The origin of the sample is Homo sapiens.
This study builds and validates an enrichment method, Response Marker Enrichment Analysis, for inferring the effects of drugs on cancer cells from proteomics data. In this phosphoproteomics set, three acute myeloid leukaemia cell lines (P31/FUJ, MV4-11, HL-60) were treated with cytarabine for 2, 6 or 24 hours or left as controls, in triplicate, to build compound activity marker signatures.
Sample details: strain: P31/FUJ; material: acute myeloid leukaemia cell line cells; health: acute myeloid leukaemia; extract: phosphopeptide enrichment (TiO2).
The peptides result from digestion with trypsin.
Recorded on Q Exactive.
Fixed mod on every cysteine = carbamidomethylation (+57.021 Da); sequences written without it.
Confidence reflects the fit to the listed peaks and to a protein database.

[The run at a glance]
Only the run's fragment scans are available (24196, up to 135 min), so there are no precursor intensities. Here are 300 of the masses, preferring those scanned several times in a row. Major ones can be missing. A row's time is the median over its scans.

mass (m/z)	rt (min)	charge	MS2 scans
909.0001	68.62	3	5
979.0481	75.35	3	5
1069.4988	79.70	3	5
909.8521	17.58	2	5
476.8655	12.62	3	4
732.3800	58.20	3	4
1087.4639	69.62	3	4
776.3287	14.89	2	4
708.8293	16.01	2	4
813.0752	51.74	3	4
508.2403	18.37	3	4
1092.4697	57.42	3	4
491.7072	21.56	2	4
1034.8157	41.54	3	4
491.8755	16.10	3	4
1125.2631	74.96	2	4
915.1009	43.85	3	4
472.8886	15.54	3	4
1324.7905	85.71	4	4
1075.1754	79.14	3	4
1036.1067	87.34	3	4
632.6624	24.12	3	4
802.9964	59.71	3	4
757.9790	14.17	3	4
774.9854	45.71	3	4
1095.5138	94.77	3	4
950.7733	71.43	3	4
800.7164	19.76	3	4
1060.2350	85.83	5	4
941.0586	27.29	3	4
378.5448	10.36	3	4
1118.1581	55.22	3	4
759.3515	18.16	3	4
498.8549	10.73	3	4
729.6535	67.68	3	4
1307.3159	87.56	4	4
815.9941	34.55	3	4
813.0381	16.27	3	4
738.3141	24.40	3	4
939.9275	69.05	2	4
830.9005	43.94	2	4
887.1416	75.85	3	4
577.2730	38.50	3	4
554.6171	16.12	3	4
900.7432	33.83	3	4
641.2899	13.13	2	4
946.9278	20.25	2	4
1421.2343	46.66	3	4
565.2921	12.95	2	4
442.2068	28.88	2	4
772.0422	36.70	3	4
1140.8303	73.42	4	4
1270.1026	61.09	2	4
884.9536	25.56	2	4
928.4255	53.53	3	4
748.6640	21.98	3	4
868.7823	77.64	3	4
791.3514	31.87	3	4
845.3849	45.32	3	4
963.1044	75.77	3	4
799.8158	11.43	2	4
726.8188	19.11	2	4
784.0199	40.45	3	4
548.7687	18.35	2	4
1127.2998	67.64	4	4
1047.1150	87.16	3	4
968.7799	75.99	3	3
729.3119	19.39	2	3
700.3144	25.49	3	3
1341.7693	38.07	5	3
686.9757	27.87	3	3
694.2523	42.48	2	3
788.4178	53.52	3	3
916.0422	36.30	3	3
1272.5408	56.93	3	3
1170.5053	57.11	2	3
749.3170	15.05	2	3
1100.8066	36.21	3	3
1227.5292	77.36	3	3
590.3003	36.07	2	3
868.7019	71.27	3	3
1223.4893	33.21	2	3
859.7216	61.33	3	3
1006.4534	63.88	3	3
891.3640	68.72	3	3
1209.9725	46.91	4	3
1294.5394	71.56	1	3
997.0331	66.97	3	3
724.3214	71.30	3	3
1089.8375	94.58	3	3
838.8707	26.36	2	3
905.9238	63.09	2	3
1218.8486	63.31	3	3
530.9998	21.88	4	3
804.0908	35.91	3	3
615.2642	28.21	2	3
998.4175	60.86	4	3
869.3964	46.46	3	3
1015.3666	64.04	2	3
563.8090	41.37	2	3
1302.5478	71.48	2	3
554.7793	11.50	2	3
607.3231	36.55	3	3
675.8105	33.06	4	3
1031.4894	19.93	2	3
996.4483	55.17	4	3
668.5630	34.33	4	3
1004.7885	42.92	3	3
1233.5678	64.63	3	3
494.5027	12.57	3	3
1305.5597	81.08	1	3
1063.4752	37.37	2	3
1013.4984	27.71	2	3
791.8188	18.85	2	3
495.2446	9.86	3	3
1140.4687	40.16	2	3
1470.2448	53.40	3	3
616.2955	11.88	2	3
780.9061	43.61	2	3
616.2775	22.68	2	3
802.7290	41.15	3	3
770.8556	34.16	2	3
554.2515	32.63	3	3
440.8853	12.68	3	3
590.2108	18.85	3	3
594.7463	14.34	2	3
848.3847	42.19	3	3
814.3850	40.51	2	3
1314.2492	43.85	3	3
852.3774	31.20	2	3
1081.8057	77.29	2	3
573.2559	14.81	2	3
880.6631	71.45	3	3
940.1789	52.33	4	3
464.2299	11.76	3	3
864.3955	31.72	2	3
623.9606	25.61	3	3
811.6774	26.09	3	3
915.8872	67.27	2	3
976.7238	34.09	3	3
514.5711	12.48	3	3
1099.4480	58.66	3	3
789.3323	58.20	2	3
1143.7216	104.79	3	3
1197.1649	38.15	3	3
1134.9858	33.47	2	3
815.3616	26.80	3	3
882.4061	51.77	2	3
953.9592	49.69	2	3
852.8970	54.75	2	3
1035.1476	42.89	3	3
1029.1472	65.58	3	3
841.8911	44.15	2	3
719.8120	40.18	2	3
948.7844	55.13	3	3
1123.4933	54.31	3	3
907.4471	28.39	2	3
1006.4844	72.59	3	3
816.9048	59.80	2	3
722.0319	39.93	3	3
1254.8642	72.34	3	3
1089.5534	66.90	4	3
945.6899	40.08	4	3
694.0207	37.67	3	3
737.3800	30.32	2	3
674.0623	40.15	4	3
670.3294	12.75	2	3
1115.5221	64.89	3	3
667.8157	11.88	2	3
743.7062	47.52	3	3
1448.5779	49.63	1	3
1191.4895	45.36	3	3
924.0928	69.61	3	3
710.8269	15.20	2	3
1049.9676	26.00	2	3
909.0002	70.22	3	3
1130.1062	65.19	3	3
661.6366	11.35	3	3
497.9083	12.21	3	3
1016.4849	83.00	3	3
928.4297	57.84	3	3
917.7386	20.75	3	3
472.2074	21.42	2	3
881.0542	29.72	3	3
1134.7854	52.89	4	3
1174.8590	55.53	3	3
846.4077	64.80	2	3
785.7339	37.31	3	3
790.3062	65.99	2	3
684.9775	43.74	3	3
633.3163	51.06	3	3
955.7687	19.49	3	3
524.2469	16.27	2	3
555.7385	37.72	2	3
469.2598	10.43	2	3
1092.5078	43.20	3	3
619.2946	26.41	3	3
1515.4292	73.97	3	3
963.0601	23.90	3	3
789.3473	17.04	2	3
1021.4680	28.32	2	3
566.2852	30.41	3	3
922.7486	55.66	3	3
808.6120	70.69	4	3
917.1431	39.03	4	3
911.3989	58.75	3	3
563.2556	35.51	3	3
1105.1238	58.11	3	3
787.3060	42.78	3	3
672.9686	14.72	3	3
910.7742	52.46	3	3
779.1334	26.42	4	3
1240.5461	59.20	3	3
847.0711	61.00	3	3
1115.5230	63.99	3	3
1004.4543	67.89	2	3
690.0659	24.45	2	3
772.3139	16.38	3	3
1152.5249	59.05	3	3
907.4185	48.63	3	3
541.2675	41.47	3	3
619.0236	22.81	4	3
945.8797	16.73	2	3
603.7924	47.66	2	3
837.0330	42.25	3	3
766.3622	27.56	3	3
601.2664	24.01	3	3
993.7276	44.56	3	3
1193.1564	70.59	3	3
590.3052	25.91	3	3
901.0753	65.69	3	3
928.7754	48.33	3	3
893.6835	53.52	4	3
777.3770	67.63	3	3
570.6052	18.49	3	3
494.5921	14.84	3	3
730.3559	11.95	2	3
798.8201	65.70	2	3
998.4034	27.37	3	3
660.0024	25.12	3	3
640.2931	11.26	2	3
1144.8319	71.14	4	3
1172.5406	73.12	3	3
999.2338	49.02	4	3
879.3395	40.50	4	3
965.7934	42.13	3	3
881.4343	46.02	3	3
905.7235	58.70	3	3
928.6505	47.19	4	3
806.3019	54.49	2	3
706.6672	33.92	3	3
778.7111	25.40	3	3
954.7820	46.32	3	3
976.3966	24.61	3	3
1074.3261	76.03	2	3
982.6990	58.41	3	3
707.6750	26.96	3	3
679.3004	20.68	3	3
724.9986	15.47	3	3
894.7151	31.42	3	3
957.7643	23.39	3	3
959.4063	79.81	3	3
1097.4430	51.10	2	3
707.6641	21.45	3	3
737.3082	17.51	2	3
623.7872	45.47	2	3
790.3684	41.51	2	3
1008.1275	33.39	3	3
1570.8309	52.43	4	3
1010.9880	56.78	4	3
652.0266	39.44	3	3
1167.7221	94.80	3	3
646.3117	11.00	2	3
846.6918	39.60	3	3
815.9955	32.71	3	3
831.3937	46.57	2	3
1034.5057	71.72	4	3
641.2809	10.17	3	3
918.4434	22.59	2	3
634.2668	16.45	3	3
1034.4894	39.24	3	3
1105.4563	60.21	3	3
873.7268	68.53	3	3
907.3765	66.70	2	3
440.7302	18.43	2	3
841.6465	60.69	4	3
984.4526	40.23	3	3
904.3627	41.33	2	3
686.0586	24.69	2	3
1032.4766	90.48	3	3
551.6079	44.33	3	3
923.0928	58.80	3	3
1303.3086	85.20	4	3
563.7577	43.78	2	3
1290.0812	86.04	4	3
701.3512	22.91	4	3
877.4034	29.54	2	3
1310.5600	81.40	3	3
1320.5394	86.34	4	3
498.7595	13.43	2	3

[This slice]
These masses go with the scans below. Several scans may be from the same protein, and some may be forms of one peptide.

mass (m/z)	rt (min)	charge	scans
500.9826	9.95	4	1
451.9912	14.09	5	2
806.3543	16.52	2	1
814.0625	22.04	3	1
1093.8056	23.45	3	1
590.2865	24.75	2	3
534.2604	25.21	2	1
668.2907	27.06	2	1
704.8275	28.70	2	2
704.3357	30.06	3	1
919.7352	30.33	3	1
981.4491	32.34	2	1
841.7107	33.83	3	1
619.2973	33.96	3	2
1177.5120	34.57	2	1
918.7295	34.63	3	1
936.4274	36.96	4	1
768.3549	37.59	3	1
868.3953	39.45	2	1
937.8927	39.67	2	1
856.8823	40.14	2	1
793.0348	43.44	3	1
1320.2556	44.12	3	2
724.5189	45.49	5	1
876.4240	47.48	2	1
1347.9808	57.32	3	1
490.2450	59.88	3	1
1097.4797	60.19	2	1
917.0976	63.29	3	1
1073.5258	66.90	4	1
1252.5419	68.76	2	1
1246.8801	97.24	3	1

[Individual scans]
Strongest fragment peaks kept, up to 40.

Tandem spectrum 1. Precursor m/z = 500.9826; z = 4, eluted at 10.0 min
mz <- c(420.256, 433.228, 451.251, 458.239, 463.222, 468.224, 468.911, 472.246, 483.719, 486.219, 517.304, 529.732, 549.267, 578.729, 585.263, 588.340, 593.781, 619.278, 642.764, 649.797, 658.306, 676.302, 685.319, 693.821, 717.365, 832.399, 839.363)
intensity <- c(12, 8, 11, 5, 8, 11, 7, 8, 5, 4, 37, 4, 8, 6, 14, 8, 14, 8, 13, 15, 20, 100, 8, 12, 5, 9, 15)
Labelled peaks:
517.30 → y5+
588.34 → y6+ +A
717.37 → y7+ +E
832.40 → y8+ +D
549.27 → y10++ +HQ
585.26 → b10++
642.76 → b11++ +D
472.25 → b9-H3PO4++
593.78 → b11-H3PO4++
658.31 → b12-H3PO4++
693.82 → b13-H3PO4++
Peptide matches:
1) KSHSS(ph)PSLHQDEAPTTAK	uncertain
2) KSHS(ph)SPSLHQDEAPTTAK	outside chance
3) KS(ph)HSSPSLHQDEAPTTAK	outside chance
4) KSHSSPS(ph)LHQDEAPTTAK	outside chance
From: PH and SEC7 domain-containing protein 4 (PSD4, Q8NDX1)

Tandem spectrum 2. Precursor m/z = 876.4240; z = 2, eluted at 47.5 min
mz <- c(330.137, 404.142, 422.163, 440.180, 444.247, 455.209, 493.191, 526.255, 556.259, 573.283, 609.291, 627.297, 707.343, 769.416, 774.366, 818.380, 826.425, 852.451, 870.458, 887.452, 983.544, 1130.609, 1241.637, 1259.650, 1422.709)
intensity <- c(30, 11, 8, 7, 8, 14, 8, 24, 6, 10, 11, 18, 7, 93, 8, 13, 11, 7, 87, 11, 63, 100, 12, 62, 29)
Labelled peaks:
444.25 → y4+
573.28 → y5+ +E
769.42 → y7+ +PV
870.46 → y8+ +T
983.54 → y9+ +L
1130.61 → y10+ +F
1259.65 → y11+ +E
1422.71 → y12+ +Y
493.19 → b4+
556.26 → y5-NH3+
852.45 → y8-H2O+
1241.64 → y11-H2O+
440.18 → int(YEF)
Peptide matches:
1) AEEYEFLTPVEEAPK	secure
From: Rho GDP-dissociation inhibitor 1 (ARHGDIA, P52565)

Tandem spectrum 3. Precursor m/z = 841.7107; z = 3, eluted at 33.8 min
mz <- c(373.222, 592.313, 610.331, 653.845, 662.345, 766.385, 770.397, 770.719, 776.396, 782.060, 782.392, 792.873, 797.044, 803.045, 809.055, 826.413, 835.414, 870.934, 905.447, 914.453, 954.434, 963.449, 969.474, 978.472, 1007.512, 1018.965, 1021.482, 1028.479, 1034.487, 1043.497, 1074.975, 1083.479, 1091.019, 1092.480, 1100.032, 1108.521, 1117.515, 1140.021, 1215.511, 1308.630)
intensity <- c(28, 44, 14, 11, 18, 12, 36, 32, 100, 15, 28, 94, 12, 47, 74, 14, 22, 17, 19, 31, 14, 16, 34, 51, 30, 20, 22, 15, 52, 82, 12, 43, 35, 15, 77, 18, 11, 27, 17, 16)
Labelled peaks:
373.22 → y3+ +PTR
1215.51 → y10+
1021.48 → b9+
1108.52 → b10+ +S
1308.63 → b12+ +LS
610.33 → y6-H3PO4+
1117.52 → y10-H3PO4+
963.45 → y18-H3PO4++
1092.48 → y20-H3PO4++
809.06 → precursor-H3PO4+++
Peptide matches:
1) KLEESASFESLSPS(ph)SRPAS(ph)PTR	uncertain
2) KLEESASFESLSPSS(ph)RPAS(ph)PTR	outside chance
3) KLEESASFESLS(ph)PSSRPAS(ph)PTR	outside chance
From: Adenomatous polyposis coli protein (APC, P25054)

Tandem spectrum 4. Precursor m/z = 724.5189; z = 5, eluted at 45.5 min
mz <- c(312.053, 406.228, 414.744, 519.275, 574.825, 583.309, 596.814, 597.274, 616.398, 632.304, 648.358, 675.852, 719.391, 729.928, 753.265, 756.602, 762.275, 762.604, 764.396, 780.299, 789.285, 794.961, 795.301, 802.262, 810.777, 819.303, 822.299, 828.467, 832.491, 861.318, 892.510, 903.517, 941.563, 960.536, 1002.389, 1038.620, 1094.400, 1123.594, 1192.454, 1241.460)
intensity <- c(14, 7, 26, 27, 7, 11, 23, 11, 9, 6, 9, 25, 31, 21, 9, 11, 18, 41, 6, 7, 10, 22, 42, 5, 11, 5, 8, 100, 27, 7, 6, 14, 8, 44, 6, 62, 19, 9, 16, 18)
Labelled peaks:
616.40 → y5+
828.47 → y7+ +PD
414.74 → y7++
941.56 → y8+ +L
1038.62 → y9+ +P
802.26 → b15++
762.60 → b21+++
1241.46 → b23++ +PV
406.23 → y7-NH3++
780.30 → b8-H3PO4+
753.27 → b15-H3PO4++
810.78 → b16-H3PO4++
1094.40 → b21-H3PO4++
1192.45 → b23-H3PO4++
583.31 → int(PDKIE)
Peptide matches:
1) NHETDGGS(ph)AHGDDDDDGPHFEPVVPLPDKIEVK	uncertain
2) NHET(ph)DGGSAHGDDDDDGPHFEPVVPLPDKIEVK	uncertain
From: E3 SUMO-protein ligase RanBP2 (RANBP2, P49792)

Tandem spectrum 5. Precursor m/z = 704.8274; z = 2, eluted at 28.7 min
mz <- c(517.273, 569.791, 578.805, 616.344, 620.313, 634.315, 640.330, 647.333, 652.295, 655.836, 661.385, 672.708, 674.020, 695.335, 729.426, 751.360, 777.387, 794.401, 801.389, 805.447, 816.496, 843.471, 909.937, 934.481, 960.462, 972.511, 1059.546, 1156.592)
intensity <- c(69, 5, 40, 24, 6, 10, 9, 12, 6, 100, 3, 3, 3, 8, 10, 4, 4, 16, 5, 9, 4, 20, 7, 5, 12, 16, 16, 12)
Labelled peaks:
517.27 → y5+
616.34 → y6+ +V
729.43 → y7+ +L
843.47 → y8+ +N
972.51 → y9+ +E
1059.55 → y10+ +S
1156.59 → y11+ +P
578.81 → y11++
569.79 → y11-H2O++
695.34 → b7-H3PO4+
794.40 → b8-H3PO4+
655.84 → precursor-H3PO4++
640.33 → int(PSENLV)
Peptide matches:
1) AT(ph)PSENLVPSSAR	secure
From: Cleavage and polyadenylation specificity factor subunit 7 (CPSF7, Q8N684)

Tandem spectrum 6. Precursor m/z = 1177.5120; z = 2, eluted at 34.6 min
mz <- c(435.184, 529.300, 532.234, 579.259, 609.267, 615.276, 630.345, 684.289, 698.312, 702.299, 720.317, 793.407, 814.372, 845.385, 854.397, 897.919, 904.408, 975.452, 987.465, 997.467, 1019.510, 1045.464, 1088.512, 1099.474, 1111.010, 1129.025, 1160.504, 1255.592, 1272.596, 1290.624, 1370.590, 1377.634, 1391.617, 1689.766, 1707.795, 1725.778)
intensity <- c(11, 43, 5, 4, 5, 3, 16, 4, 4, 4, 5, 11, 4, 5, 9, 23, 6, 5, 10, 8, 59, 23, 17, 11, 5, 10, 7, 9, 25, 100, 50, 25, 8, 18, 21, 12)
Labelled peaks:
529.30 → y5+
630.35 → y6+ +T
793.41 → y7+ +Y
1019.51 → y9+ +PE
1290.62 → y12+ +PSS
1377.63 → y13+ +S
814.37 → y15++ +SY
1045.46 → y19++
1088.51 → y10-H2O+
1272.60 → y12-H2O+
1707.80 → y16-NH3+
854.40 → y16-NH3++
532.23 → b5-H3PO4+
435.18 → int(PSYS)
Peptide matches:
1) YTPTS(ph)PSYSPSSPEYTPTSPK	favoured
2) YTPT(ph)SPSYSPSSPEYTPTSPK	outside chance
From: DNA-directed RNA polymerase II subunit RPB1 (POLR2A, P24928), if the peptide is right

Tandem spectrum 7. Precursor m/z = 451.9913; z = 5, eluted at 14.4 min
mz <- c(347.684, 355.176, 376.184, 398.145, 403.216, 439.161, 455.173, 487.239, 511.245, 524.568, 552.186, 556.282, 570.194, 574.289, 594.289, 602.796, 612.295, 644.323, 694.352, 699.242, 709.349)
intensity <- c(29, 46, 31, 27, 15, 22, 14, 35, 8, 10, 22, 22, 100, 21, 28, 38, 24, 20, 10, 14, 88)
Labelled peaks:
398.15 → b3+ +MHE
455.17 → b4+ +G
570.19 → b5+ +D
699.24 → b6+ +E
612.30 → y7-H3PO4+
709.35 → y8-H3PO4+
556.28 → y11-H3PO4++
552.19 → b5-H2O+
694.35 → int(PGHHHK)
Peptide matches:
1) MHEGDEGPGHHHKPGLGEGT(ph)P	probable
From: Protein S100-A9 (S100A9, P06702)

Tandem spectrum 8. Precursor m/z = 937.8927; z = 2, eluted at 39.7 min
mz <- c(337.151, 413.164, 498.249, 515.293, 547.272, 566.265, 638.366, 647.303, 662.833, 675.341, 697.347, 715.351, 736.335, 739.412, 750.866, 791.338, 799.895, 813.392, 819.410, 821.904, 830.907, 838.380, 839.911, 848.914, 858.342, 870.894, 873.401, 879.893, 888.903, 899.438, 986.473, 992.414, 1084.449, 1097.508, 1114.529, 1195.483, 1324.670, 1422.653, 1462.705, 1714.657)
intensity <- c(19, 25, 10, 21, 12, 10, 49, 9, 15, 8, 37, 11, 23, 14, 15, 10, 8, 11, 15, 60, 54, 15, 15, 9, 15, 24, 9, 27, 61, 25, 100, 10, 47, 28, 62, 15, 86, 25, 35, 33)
Labelled peaks:
736.34 → y6+
1084.45 → y9+ +SCT
1422.65 → y12+ +PLQ
791.34 → b7+
638.37 → y6-H3PO4+
739.41 → y7-H3PO4+
899.44 → y8-H3PO4+
986.47 → y9-H3PO4+
1114.53 → y10-H3PO4+
1195.48 → y10-NH3+
1324.67 → y12-H3PO4+
662.83 → y12-H3PO4++
838.38 → y15-H3PO4++
888.90 → precursor-H3PO4++
Peptide matches:
1) TPSS(ph)PLQSCTPSLS(ph)PR	uncertain
2) TPSS(ph)PLQSCTPS(ph)LSPR	outside chance
3) TPS(ph)SPLQSCTPSLS(ph)PR	outside chance
4) T(ph)PSSPLQSCTPSLS(ph)PR	outside chance
From: Adrenocortical dysplasia protein homolog (ACD, Q96AP0)

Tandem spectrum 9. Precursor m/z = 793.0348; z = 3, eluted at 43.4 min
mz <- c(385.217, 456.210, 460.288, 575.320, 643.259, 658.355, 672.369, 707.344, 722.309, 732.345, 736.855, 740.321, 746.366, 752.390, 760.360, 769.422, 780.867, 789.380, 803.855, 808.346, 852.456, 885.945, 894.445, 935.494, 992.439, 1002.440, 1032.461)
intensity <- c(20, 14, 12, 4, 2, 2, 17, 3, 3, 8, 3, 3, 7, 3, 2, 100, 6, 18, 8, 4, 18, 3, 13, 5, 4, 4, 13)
Labelled peaks:
460.29 → y4+
575.32 → y5+ +D
672.37 → y6+ +P
769.42 → y7+ +P
385.22 → y7++
803.86 → y14++
752.39 → y7-NH3+
852.46 → y8-H3PO4+
456.21 → b5-H2O+
Peptide matches:
1) DVATSPISPTENNTT(ph)PPDALTR	uncertain
2) DVATS(ph)PISPTENNTTPPDALTR	outside chance
3) DVATSPIS(ph)PTENNTTPPDALTR	outside chance
4) DVATSPISPTENNT(ph)TPPDALTR	outside chance
From: Serine/threonine-protein kinase PAK 1 (PAK1, Q13153), if the peptide is right

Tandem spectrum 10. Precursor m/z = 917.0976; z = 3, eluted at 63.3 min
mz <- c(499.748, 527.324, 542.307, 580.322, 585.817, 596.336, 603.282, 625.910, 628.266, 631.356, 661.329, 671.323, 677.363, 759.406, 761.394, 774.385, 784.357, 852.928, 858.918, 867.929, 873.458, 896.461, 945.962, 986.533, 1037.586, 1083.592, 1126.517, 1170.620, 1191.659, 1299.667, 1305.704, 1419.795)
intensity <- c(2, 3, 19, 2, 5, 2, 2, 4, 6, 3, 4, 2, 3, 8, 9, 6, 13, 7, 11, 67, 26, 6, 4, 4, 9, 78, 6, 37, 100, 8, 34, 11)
Labelled peaks:
631.36 → y5+
759.41 → y6+ +Q
873.46 → y7+ +N
986.53 → y8+ +I
1083.59 → y9+ +P
542.31 → y9++
1170.62 → y10+ +S
585.82 → y10++
628.27 → b11-H3PO4++
Peptide matches:
1) ALS(ph)YAS(ph)LDKEDLLSPINQNTLQR	uncertain
2) ALSY(ph)AS(ph)LDKEDLLSPINQNTLQR	outside chance
3) ALS(ph)Y(ph)ASLDKEDLLSPINQNTLQR	outside chance
From: Rapamycin-insensitive companion of mTOR (RICTOR, Q6R327)

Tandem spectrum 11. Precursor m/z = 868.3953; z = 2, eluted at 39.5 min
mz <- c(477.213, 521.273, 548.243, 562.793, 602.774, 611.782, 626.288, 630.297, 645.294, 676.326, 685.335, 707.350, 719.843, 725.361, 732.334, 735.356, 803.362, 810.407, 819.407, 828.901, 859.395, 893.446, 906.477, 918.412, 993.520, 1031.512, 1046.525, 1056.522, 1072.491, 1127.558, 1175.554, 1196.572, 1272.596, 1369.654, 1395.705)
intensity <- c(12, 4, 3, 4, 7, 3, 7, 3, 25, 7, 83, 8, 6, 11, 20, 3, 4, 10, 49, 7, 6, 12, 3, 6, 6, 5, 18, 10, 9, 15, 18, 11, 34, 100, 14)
Labelled peaks:
477.21 → y4+
548.24 → y5+ +A
645.29 → y6+ +P
732.33 → y7+ +S
918.41 → y8+ +W
1031.51 → y9+ +L
1175.55 → y11+ +SG
1272.60 → y12+ +P
1369.65 → y13+ +P
685.34 → y13++
630.30 → b12++
676.33 → y13-H2O++
719.84 → y14-H3PO4++
906.48 → b9-H3PO4+
993.52 → b10-H3PO4+
1395.71 → b14-H3PO4+
819.41 → precursor-H3PO4++
859.40 → precursor-H2O++
Peptide matches:
1) KAS(ph)PPSGLWSPAYASH	secure
From: Nuclear pore membrane glycoprotein 210 (NUP210, Q8TEM1)

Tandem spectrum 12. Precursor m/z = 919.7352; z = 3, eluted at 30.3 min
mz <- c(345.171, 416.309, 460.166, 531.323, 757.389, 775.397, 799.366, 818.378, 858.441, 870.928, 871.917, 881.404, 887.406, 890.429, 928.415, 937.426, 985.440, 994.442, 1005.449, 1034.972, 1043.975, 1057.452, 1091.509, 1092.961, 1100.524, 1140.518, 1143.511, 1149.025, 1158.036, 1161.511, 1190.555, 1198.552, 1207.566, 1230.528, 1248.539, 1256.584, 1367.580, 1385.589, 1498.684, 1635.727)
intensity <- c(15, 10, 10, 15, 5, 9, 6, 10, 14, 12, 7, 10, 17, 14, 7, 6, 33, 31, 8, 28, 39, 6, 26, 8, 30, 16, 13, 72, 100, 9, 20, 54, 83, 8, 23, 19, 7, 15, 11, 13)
Labelled peaks:
531.32 → y4+
775.40 → y6+ +ED
890.43 → y7+ +D
1005.45 → y8+ +D
1092.96 → y18++
757.39 → y6-H2O+
1161.51 → y10-H3PO4+
1248.54 → y11-H3PO4+
1385.59 → y12-H3PO4+
1498.68 → y13-H3PO4+
1635.73 → y14-H3PO4+
818.38 → y14-H3PO4++
937.43 → y16-H3PO4++
994.44 → y17-H3PO4++
1043.98 → y18-H3PO4++
1100.52 → y19-H3PO4++
1140.52 → y19-H2O++
1158.04 → y20-H3PO4++
1207.57 → y21-H3PO4++
Peptide matches:
1) NMVDLVNTHHLHSSS(ph)DDEDDRLK	uncertain
2) NMVDLVNTHHLHSS(ph)SDDEDDRLK	outside chance
3) NMVDLVNTHHLHS(ph)SSDDEDDRLK	outside chance
From: Serine/threonine-protein phosphatase 6 regulatory subunit 1 (PPP6R1, Q9UPN7)

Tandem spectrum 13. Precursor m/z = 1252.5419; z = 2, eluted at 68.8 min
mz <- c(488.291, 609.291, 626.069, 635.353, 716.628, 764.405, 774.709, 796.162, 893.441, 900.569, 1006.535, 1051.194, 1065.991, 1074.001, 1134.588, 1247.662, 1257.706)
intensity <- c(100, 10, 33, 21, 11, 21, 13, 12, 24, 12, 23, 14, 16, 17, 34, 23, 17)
Labelled peaks:
488.29 → y4+
635.35 → y5+ +F
764.41 → y6+ +E
893.44 → y7+ +E
1006.54 → y8+ +L
1134.59 → y9+ +Q
1247.66 → y10+ +L
Peptide matches:
1) ELSEES(ph)EDEELQLEEFPMLK	uncertain
2) ELS(ph)EESEDEELQLEEFPMLK	uncertain
From: DnaJ homolog subfamily C member 2 (DNAJC2, Q99543)

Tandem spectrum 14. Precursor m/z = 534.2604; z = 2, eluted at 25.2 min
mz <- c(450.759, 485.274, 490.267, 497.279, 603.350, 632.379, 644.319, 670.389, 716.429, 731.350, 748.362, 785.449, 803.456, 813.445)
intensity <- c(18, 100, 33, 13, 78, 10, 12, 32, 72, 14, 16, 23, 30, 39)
Labelled peaks:
490.27 → y5+
603.35 → y6+ +L
716.43 → y7+ +L
803.46 → y8+ +S
450.76 → y9++ +P
785.45 → y8-H2O+
485.27 → precursor-H3PO4++
Peptide matches:
1) S(ph)PSLLQSGAK	secure
From: Myb-binding protein 1A (MYBBP1A, Q9BQG0)

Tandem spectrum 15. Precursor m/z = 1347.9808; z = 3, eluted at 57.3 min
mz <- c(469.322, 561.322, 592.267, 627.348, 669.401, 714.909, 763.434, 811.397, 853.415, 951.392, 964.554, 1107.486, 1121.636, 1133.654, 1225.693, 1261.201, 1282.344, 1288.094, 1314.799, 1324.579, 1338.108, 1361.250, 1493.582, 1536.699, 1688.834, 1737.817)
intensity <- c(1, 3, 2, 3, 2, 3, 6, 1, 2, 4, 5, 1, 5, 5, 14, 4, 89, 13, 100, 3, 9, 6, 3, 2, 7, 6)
Labelled peaks:
469.32 → y4+
669.40 → y6+ +EA
964.55 → y18++
1133.65 → y21++ +PLQ
1225.69 → y23++ +PS
1261.20 → y24++ +A
1361.25 → y26++ +EA
627.35 → b5+
1324.58 → b23++
811.40 → b7-H3PO4+
1493.58 → b13-H3PO4+
1737.82 → b32-H3PO4++
Peptide matches:
1) RLLEDS(ph)DS(ph)EDEAAPSPLQPALRPNPTAILDEAPKPK via the M+1 peak	probable
From: Splicing factor YJU2 (YJU2, Q9BW85)

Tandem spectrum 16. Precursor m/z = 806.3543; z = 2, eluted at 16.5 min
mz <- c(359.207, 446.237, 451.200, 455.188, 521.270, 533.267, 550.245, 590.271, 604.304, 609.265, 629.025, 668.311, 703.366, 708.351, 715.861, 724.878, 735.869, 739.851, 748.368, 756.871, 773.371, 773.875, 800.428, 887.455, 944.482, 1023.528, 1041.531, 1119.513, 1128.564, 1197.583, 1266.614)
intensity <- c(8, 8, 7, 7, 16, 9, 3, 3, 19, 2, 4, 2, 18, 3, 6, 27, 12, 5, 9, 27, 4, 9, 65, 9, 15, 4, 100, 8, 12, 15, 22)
Labelled peaks:
359.21 → y3+ +PSR
446.24 → y4+ +S
533.27 → y5+ +S
604.30 → y6+ +A
703.37 → y7+ +V
800.43 → y8+ +P
887.46 → y9+ +S
944.48 → y10+ +G
1041.53 → y11+ +P
521.27 → y11++
1128.56 → y12+ +S
1023.53 → y11-H2O+
1197.58 → y13-H3PO4+
Peptide matches:
1) AASSS(ph)SPGSPVASSPSR	uncertain
2) AAS(ph)SSSPGSPVASSPSR	outside chance
3) AASS(ph)SSPGSPVASSPSR	outside chance
4) AASSSS(ph)PGSPVASSPSR	outside chance
From: Golgi-specific brefeldin A-resistance guanine nucleotide exchange factor 1 (GBF1, Q92538)

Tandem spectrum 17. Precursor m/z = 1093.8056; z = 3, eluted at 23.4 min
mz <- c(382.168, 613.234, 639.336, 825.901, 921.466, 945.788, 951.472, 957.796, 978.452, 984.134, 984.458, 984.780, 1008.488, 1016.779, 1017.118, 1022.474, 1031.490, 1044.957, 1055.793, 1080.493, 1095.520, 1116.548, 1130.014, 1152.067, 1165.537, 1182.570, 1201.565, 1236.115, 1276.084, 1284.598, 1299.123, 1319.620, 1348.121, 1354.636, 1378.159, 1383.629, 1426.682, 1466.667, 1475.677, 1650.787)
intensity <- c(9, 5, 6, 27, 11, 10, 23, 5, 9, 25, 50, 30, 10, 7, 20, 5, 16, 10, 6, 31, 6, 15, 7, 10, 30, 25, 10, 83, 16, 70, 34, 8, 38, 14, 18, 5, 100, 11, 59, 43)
Labelled peaks:
639.34 → y5+
921.47 → y8+ +GPQ
1008.49 → y9+ +S
1095.52 → y10+ +S
1182.57 → y11+ +S
1354.64 → y13+ +AT
1650.79 → y17+
825.90 → y17++
1080.49 → y21++
1130.01 → y22++ +V
1165.54 → y23++ +A
1016.78 → y31+++
1031.49 → y21-H3PO4++
1116.55 → y23-H3PO4++
1152.07 → y24-H3PO4++
1236.12 → y26-H3PO4++
1276.08 → y26-H2O++
1319.62 → y27-H3PO4++
1348.12 → y28-H3PO4++
1383.63 → y29-H3PO4++
1475.68 → y31-H3PO4++
613.23 → b7-H3PO4+
1022.47 → b12-H3PO4+
1017.12 → y31+++ isotope
Peptide matches:
1) CAPSAGS(ph)PAAAVGRES(ph)PGAAATSSSGPQAQQHR	secure
From: 7SK snRNA methylphosphate capping enzyme (MEPCE, Q7L2J0)

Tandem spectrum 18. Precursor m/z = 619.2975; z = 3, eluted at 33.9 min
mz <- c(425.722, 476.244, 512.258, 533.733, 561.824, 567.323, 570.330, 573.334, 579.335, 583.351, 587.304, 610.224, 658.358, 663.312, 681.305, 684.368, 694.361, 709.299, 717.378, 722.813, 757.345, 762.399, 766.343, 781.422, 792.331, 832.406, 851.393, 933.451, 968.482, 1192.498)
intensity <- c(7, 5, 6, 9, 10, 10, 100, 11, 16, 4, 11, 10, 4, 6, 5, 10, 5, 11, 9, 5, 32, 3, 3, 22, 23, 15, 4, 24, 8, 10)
Labelled peaks:
476.24 → y4+
717.38 → y6+ +LQ
832.41 → y7+ +D
933.45 → y8+ +T
610.22 → b5+
709.30 → b6+ +V
512.26 → b5-H3PO4+
792.33 → b7-H2O+
681.31 → a6+
Peptide matches:
1) RS(ph)TQGVTLTDLQEAEK	uncertain
2) RST(ph)QGVTLTDLQEAEK	outside chance
From: Protein phosphatase 1 regulatory subunit 12A (PPP1R12A, O14974)

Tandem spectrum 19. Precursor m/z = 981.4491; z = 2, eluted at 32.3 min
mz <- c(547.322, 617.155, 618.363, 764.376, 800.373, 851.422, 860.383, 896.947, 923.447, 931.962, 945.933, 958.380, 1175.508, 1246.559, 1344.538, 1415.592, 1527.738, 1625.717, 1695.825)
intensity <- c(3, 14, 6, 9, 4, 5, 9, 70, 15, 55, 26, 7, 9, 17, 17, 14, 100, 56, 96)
Labelled peaks:
958.38 → y8+
1344.54 → y12+
1415.59 → y13+ +A
1625.72 → y15+ +PL
945.93 → y18++ +PPA
547.32 → b6+
618.36 → b7+ +A
860.38 → y8-H3PO4+
1175.51 → y11-H3PO4+
1246.56 → y12-H3PO4+
1527.74 → y15-H3PO4+
764.38 → y15-H3PO4++
1695.83 → y17-H3PO4+
896.95 → y18-H3PO4++
Peptide matches:
1) APPAPLAASEVTNSNS(ph)AER	outside chance
2) APPAPLAASEVTNS(ph)NSAER	outside chance
3) APPAPLAASEVT(ph)NSNSAER	outside chance
From: Inner nuclear membrane protein Man1 (LEMD3, Q9Y2U8)

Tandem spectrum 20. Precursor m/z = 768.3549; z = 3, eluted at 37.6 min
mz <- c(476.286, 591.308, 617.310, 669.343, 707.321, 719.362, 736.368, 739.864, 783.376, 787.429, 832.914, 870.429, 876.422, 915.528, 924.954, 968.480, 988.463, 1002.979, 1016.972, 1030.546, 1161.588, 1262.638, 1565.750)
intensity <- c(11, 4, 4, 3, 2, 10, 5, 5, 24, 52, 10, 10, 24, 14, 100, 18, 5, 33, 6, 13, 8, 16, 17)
Labelled peaks:
476.29 → y4+
591.31 → y5+ +D
787.43 → y7+ +PV
915.53 → y8+ +K
1030.55 → y9+ +D
1161.59 → y10+ +M
1262.64 → y11+ +T
739.86 → y13++ +SE
1565.75 → y14+ +S
783.38 → y14++
832.91 → y15++ +V
876.42 → y16++ +S
924.95 → y17++ +P
1002.98 → y19-H3PO4++
Peptide matches:
1) SISS(ph)PSVSSETMDKPVDLSTR	uncertain
2) SIS(ph)SPSVSSETMDKPVDLSTR	uncertain
From: E3 SUMO-protein ligase RanBP2 (RANBP2, P49792)

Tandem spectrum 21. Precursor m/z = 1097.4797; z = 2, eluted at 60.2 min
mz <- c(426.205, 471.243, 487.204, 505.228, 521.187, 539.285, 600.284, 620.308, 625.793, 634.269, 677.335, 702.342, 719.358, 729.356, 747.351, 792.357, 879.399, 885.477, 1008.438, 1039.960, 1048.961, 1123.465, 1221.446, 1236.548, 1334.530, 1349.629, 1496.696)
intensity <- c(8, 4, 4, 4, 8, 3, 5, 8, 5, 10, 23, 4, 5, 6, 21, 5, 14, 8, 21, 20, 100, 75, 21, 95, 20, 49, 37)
Labelled peaks:
1221.45 → y10+
1334.53 → y11+ +I
471.24 → b4+
600.28 → b5+ +E
747.35 → b6+ +F
677.34 → y6-H3PO4+
792.36 → y7-H3PO4+
879.40 → y8-H3PO4+
1008.44 → y9-H3PO4+
1123.47 → y10-H3PO4+
1236.55 → y11-H3PO4+
1349.63 → y12-H3PO4+
1496.70 → y13-H3PO4+
719.36 → a6+
487.20 → int(IEDE)
505.23 → int(DEFI)
521.19 → int(EDEF)
Peptide matches:
1) LIEDEFIIDESDQSFAS(ph)R	uncertain
2) LIEDEFIIDESDQS(ph)FASR	uncertain
From: Centromere protein C (CENPC, Q03188)

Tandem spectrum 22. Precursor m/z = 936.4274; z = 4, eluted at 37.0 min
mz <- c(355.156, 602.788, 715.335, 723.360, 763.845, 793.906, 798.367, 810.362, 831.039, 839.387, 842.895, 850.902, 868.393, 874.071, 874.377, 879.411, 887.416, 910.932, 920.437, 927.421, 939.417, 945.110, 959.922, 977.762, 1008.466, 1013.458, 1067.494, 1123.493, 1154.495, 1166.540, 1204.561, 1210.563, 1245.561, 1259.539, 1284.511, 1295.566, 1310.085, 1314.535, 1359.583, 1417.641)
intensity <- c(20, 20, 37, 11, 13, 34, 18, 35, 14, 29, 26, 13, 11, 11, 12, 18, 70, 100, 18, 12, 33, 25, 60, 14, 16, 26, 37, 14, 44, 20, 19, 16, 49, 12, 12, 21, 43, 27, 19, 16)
Labelled peaks:
723.36 → y6+
1067.49 → y9+ +TDQ
1204.56 → y10+ +H
602.79 → y10++
715.34 → y12++ +PQ
959.92 → y17++
977.76 → y27+++
1210.56 → y34+++
798.37 → y14-H3PO4++
874.38 → y15-NH3++
910.93 → y17-H3PO4++
1166.54 → y22-H3PO4++
1245.56 → y24-H3PO4++
1310.09 → y25-H3PO4++
Peptide matches:
1) LSSGPEQITLEASSTEGHPGAPS(ph)PQHTDQTEAFQK	probable
From: Pyridoxal-dependent decarboxylase domain-containing protein 1 (PDXDC1, Q6P996)

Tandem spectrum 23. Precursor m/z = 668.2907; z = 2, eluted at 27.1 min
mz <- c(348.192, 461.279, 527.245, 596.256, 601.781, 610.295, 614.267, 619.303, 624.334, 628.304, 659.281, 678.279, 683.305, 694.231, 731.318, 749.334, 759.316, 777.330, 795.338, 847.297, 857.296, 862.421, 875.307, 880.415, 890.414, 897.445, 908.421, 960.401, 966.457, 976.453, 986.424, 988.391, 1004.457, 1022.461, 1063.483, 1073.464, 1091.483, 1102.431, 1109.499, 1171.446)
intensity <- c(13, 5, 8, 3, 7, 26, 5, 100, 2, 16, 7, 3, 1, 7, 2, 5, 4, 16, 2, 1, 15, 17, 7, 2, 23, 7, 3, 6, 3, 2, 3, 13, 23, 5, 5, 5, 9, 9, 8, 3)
Labelled peaks:
624.33 → y5+
897.45 → y7+ +WS
875.31 → b6+
988.39 → b7+ +I
1102.43 → b8+ +N
880.42 → y7-NH3+
614.27 → b5-H3PO4+
694.23 → b5-H2O+
777.33 → b6-H3PO4+
857.30 → b6-H2O+
890.41 → b7-H3PO4+
1004.46 → b8-H3PO4+
1091.48 → b9-H3PO4+
1171.45 → b9-H2O+
960.40 → a7+
619.30 → precursor-H3PO4++
659.28 → precursor-H2O++
Peptide matches:
1) RDS(ph)WSYINSK	secure
From: Integrin alpha-4 (ITGA4, P13612)

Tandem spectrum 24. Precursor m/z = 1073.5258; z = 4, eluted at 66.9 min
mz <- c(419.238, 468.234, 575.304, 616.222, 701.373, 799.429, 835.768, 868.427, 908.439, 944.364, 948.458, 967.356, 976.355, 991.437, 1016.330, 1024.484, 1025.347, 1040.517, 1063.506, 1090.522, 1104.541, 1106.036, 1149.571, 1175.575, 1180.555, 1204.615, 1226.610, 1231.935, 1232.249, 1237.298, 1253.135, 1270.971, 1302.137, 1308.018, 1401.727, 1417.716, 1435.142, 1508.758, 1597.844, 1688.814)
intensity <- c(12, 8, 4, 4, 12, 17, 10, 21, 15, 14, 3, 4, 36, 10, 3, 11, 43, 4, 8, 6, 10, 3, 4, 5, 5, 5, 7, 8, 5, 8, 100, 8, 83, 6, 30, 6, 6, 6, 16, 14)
Labelled peaks:
575.30 → y5+
1063.51 → y9+
1401.73 → y12+ +PIK
701.37 → y12++
1597.84 → y14+ +PV
799.43 → y14++
1040.52 → y18++
1302.14 → y23++
868.43 → y23+++
1508.76 → y27++
1688.81 → b16+
1204.62 → y22-H3PO4++
1253.14 → y23-H3PO4++
Peptide matches:
1) DGVLTLANNVT(ph)PAKDVPPLSETEAT(ph)PVPIKDMEIAQTQK	outside chance
2) DGVLT(ph)LANNVTPAKDVPPLSETEAT(ph)PVPIKDMEIAQTQK	outside chance
3) DGVLTLANNVT(ph)PAKDVPPLSET(ph)EATPVPIKDMEIAQTQK	outside chance
4) DGVLTLANNVT(ph)PAKDVPPLS(ph)ETEATPVPIKDMEIAQTQK	outside chance
From: Microtubule-associated protein 4 (MAP4, P27816), if the peptide is right

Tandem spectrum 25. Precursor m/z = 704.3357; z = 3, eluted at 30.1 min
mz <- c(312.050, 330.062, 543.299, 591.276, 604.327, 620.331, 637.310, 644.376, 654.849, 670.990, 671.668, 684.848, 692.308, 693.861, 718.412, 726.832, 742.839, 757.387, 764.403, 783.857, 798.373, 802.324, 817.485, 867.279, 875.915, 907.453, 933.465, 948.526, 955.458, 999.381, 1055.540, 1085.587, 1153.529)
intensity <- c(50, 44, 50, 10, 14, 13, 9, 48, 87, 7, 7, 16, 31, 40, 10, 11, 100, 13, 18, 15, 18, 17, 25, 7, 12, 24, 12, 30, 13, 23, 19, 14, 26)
Labelled peaks:
644.38 → y6+
1153.53 → y11+
742.84 → y14++ +PPH
955.46 → y18++
637.31 → y18+++
1055.54 → b10+
693.86 → y14-H3PO4++
798.37 → y15-NH3++
671.67 → precursor-H3PO4+++
Peptide matches:
1) NSPSLQPPHPGSST(ph)PTLASR	uncertain
2) NSPSLQPPHPGSS(ph)TPTLASR	outside chance
3) NSPSLQPPHPGS(ph)STPTLASR	outside chance
From: Rho guanine nucleotide exchange factor 40 (ARHGEF40, Q8TER5)

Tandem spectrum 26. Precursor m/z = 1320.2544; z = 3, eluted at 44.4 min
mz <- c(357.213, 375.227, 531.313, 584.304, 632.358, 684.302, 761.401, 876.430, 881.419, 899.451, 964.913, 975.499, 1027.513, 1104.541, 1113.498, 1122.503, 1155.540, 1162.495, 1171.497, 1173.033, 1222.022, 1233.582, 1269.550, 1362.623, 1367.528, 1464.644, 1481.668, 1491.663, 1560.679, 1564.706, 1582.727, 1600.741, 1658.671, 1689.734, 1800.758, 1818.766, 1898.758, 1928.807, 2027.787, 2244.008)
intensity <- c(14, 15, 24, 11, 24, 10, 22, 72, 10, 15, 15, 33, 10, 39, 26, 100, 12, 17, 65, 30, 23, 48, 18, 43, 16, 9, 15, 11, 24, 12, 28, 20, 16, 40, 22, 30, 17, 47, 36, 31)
Labelled peaks:
881.42 → y7+
684.30 → b10++
Peptide matches:
1) NYLHQWMCHPDQNDVIQARKAY(ph)DLQSDNVYR via the M+1 peak	outside chance
2) NY(ph)LHQWMCHPDQNDVIQARKAYDLQSDNVYR via the M+1 peak	outside chance
From: Nebulin (NEB, P20929), if the peptide is right

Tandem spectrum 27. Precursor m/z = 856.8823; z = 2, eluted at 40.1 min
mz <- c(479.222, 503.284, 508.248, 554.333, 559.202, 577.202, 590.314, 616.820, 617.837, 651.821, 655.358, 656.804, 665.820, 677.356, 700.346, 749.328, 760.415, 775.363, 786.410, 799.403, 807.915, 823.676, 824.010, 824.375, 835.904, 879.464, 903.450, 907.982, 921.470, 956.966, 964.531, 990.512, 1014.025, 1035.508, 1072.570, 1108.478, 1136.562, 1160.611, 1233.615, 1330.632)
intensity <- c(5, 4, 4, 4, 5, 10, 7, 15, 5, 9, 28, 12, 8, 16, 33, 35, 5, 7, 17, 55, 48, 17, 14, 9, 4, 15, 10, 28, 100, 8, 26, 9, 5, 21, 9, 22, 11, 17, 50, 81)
Labelled peaks:
503.28 → y4+
590.31 → y5+ +S
677.36 → y6+ +S
921.47 → y8+ +PF
1035.51 → y9+ +N
1136.56 → y10+ +T
1233.62 → y11+ +P
749.33 → y13++ +PS(ph)
577.20 → b5+
903.45 → y8-H2O+
651.82 → y12-H3PO4++
700.35 → y13-H3PO4++
479.22 → b5-H3PO4+
559.20 → b5-H2O+
Peptide matches:
1) TNPS(ph)PTNPFSSDLQK	secure
From: Protein numb homolog (NUMB, P49757)

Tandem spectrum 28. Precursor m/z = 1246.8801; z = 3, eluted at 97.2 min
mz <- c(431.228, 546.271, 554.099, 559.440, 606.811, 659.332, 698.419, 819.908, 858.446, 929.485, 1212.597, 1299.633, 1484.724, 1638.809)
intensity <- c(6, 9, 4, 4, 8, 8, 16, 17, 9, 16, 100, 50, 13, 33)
Labelled peaks:
698.42 → y6+
858.45 → y7+ +C
929.49 → y8+ +A
1212.60 → y11+ +PAD
606.81 → y11++
1299.63 → y12+ +S
1638.81 → y15+ +PEL
819.91 → y15++
431.23 → b4+
659.33 → b6+ +DL
Peptide matches:
1) (ac)-AAVFDLDLETEEGS(ph)EGEGEPELSPADACPLAELR	outside chance
2) (ac)-AAVFDLDLET(ph)EEGSEGEGEPELSPADACPLAELR	outside chance
From: Ribosomal protein S6 kinase beta-2 (RPS6KB2, Q9UBS0), if the peptide is right

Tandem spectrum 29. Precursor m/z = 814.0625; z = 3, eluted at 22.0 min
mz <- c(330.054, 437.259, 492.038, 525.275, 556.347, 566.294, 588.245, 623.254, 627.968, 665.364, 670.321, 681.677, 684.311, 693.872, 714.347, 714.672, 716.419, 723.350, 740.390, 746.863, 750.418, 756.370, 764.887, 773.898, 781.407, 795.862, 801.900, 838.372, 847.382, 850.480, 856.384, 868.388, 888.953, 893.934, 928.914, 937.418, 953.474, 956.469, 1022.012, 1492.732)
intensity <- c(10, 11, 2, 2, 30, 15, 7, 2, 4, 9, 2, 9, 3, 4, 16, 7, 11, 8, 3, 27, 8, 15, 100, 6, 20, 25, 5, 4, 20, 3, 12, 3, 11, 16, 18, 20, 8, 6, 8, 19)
Labelled peaks:
556.35 → y5+
723.35 → y6+ +S(ph)
838.37 → y7+ +D
795.86 → y14++
437.26 → b4+
566.29 → b5+ +E
665.36 → b6+ +V
850.48 → b8+ +GK
693.87 → b13++
801.90 → b15++ +TD
740.39 → y7-H3PO4+
956.47 → y9-H3PO4+
1492.73 → y14-H3PO4+
746.86 → y14-H3PO4++
888.95 → y17-H3PO4++
953.47 → y18-H3PO4++
1022.01 → y19-H3PO4++
893.93 → b17-H3PO4++
781.41 → precursor-H3PO4+++
Peptide matches:
1) SLVHEVGKPPQDVTDDS(ph)PPSKK	probable
From: Msx2-interacting protein (SPEN, Q96T58)

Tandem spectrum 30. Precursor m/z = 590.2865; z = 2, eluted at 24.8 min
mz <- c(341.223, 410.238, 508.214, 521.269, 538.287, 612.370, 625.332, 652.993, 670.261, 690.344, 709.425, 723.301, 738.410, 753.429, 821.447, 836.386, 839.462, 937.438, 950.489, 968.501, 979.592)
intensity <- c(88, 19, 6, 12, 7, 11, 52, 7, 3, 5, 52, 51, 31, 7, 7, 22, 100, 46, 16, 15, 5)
Labelled peaks:
341.22 → y3+ +PPK
508.21 → y4+ +S(ph)
723.30 → y6+ +SQ
836.39 → y7+ +L
937.44 → y8+ +T
410.24 → y4-H3PO4+
538.29 → y5-H3PO4+
625.33 → y6-H3PO4+
738.41 → y7-H3PO4+
839.46 → y8-H3PO4+
968.50 → y9-H3PO4+
Peptide matches:
1) LETLSQS(ph)PPK	secure
From: Poly(rC)-binding protein 2 (PCBP2, Q15366)

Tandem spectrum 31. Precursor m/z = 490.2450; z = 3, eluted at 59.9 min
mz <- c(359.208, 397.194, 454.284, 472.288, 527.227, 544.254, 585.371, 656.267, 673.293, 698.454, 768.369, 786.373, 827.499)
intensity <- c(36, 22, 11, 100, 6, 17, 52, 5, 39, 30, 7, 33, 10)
Labelled peaks:
359.21 → y3+ +SPR
472.29 → y4+ +L
585.37 → y5+ +I
698.45 → y6+ +L
827.50 → y7+ +E
544.25 → b6-H3PO4+
673.29 → b7-H3PO4+
786.37 → b8-H3PO4+
Peptide matches:
1) AS(ph)GQAFELILSPR	probable
From: Stathmin (STMN1, P16949)

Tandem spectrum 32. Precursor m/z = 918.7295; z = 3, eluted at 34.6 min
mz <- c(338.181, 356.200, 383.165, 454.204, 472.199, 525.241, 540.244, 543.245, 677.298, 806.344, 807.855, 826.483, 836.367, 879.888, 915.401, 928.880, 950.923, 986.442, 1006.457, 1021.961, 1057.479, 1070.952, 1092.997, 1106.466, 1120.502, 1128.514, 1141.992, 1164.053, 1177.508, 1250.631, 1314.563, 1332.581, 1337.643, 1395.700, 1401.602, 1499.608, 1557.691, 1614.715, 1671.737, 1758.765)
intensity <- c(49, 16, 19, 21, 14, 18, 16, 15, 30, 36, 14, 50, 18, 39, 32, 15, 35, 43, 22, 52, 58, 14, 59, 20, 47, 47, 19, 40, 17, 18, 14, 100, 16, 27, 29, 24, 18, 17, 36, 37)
Labelled peaks:
338.18 → y2+ +YR
540.24 → y4+ +SD
677.30 → y5+ +H
806.34 → y6+ +E
1006.46 → y8+ +SI
1120.50 → y9+ +N
1332.58 → y11+ +PD
1499.61 → y12+ +S(ph)
928.88 → y17++
1070.95 → y21++
1106.47 → y22++ +A
1141.99 → y23++ +A
1177.51 → y24++ +A
543.25 → b8+
1314.56 → y11-H2O+
1401.60 → y12-H3PO4+
1557.69 → y14-H3PO4+
1614.72 → y15-H3PO4+
807.86 → y15-H3PO4++
1671.74 → y16-H3PO4+
836.37 → y16-H3PO4++
1758.77 → y17-H3PO4+
879.89 → y17-H3PO4++
915.40 → y18-H3PO4++
950.92 → y19-H3PO4++
986.44 → y20-H3PO4++
1021.96 → y21-H3PO4++
1057.48 → y22-H3PO4++
1093.00 → y23-H3PO4++
1128.51 → y24-H3PO4++
1164.05 → y25-H3PO4++
383.17 → b6-H2O+
454.20 → b7-H2O+
525.24 → b8-H2O+
Peptide matches:
1) GGGSAAAAAAAAASGGGVS(ph)PDNSIEHSDYR	secure
From: Pre-B-cell leukemia transcription factor 2 (PBX2, P40425)

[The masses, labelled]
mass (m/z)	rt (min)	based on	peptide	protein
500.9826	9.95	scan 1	KSHSS(ph)PSLHQDEAPTTAK (site uncertain)	PSD4
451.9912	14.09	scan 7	MHEGDEGPGHHHKPGLGEGT(ph)P	S100A9
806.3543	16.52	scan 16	AASSS(ph)SPGSPVASSPSR (site uncertain)	GBF1
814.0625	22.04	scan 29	SLVHEVGKPPQDVTDDS(ph)PPSKK	SPEN
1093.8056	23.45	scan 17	CAPSAGS(ph)PAAAVGRES(ph)PGAAATSSSGPQAQQHR	MEPCE
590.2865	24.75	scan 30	LETLSQS(ph)PPK	PCBP2
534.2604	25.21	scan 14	S(ph)PSLLQSGAK	MYBBP1A
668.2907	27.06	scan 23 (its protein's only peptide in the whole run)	RDS(ph)WSYINSK	ITGA4 (rests on one peptide)
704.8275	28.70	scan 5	AT(ph)PSENLVPSSAR	CPSF7
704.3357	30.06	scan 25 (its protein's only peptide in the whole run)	NSPSLQPPHPGSST(ph)PTLASR (site uncertain)	ARHGEF40 (rests on one peptide)
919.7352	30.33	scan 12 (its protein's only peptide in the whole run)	NMVDLVNTHHLHSSS(ph)DDEDDRLK (site uncertain)	PPP6R1 (rests on one peptide)
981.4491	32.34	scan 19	APPAPLAASEVTNSNS(ph)AER (site uncertain)	LEMD3
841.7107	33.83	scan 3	KLEESASFESLSPS(ph)SRPAS(ph)PTR (site uncertain)	APC
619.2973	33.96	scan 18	RS(ph)TQGVTLTDLQEAEK (site uncertain)	PPP1R12A
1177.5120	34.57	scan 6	YTPTS(ph)PSYSPSSPEYTPTSPK (uncertain)	POLR2A, if the peptide is right
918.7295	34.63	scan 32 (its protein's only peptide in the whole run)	GGGSAAAAAAAAASGGGVS(ph)PDNSIEHSDYR	PBX2 (rests on one peptide)
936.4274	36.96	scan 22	LSSGPEQITLEASSTEGHPGAPS(ph)PQHTDQTEAFQK	PDXDC1
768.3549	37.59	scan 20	SISS(ph)PSVSSETMDKPVDLSTR (site uncertain)	RANBP2
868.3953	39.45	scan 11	KAS(ph)PPSGLWSPAYASH	NUP210
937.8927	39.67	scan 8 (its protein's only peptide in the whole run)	TPSS(ph)PLQSCTPSLS(ph)PR (site uncertain)	ACD (rests on one peptide)
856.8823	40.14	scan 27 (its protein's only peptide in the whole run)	TNPS(ph)PTNPFSSDLQK	NUMB (rests on one peptide)
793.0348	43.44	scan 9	DVATSPISPTENNTT(ph)PPDALTR (uncertain)	PAK1, if the peptide is right
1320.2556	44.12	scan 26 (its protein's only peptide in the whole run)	NYLHQWMCHPDQNDVIQARKAY(ph)DLQSDNVYR via the M+1 peak (only a guess)	NEB, if the peptide is right (rests on one peptide)
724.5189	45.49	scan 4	NHETDGGS(ph)AHGDDDDDGPHFEPVVPLPDKIEVK (site uncertain)	RANBP2
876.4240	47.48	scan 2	AEEYEFLTPVEEAPK	ARHGDIA
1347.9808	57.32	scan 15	RLLEDS(ph)DS(ph)EDEAAPSPLQPALRPNPTAILDEAPKPK via the M+1 peak	YJU2
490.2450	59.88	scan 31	AS(ph)GQAFELILSPR	STMN1
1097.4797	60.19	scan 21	LIEDEFIIDESDQSFAS(ph)R (site uncertain)	CENPC
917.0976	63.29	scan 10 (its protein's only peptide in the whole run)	ALS(ph)YAS(ph)LDKEDLLSPINQNTLQR (site uncertain)	RICTOR (rests on one peptide)
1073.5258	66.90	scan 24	DGVLTLANNVT(ph)PAKDVPPLSETEAT(ph)PVPIKDMEIAQTQK (only a guess)	MAP4, if the peptide is right
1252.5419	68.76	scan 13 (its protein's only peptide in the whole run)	ELSEES(ph)EDEELQLEEFPMLK (site uncertain)	DNAJC2 (rests on one peptide)
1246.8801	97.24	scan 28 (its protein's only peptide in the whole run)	(ac)-AAVFDLDLETEEGS(ph)EGEGEPELSPADACPLAELR (only a guess)	RPS6KB2, if the peptide is right (rests on one peptide)

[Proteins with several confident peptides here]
- Scans 4 and 20: 2 peptides of E3 SUMO-protein ligase RanBP2 (RANBP2, P49792). These scans cover residues 1153-1185 and 2802-2822 of its 3224 residues.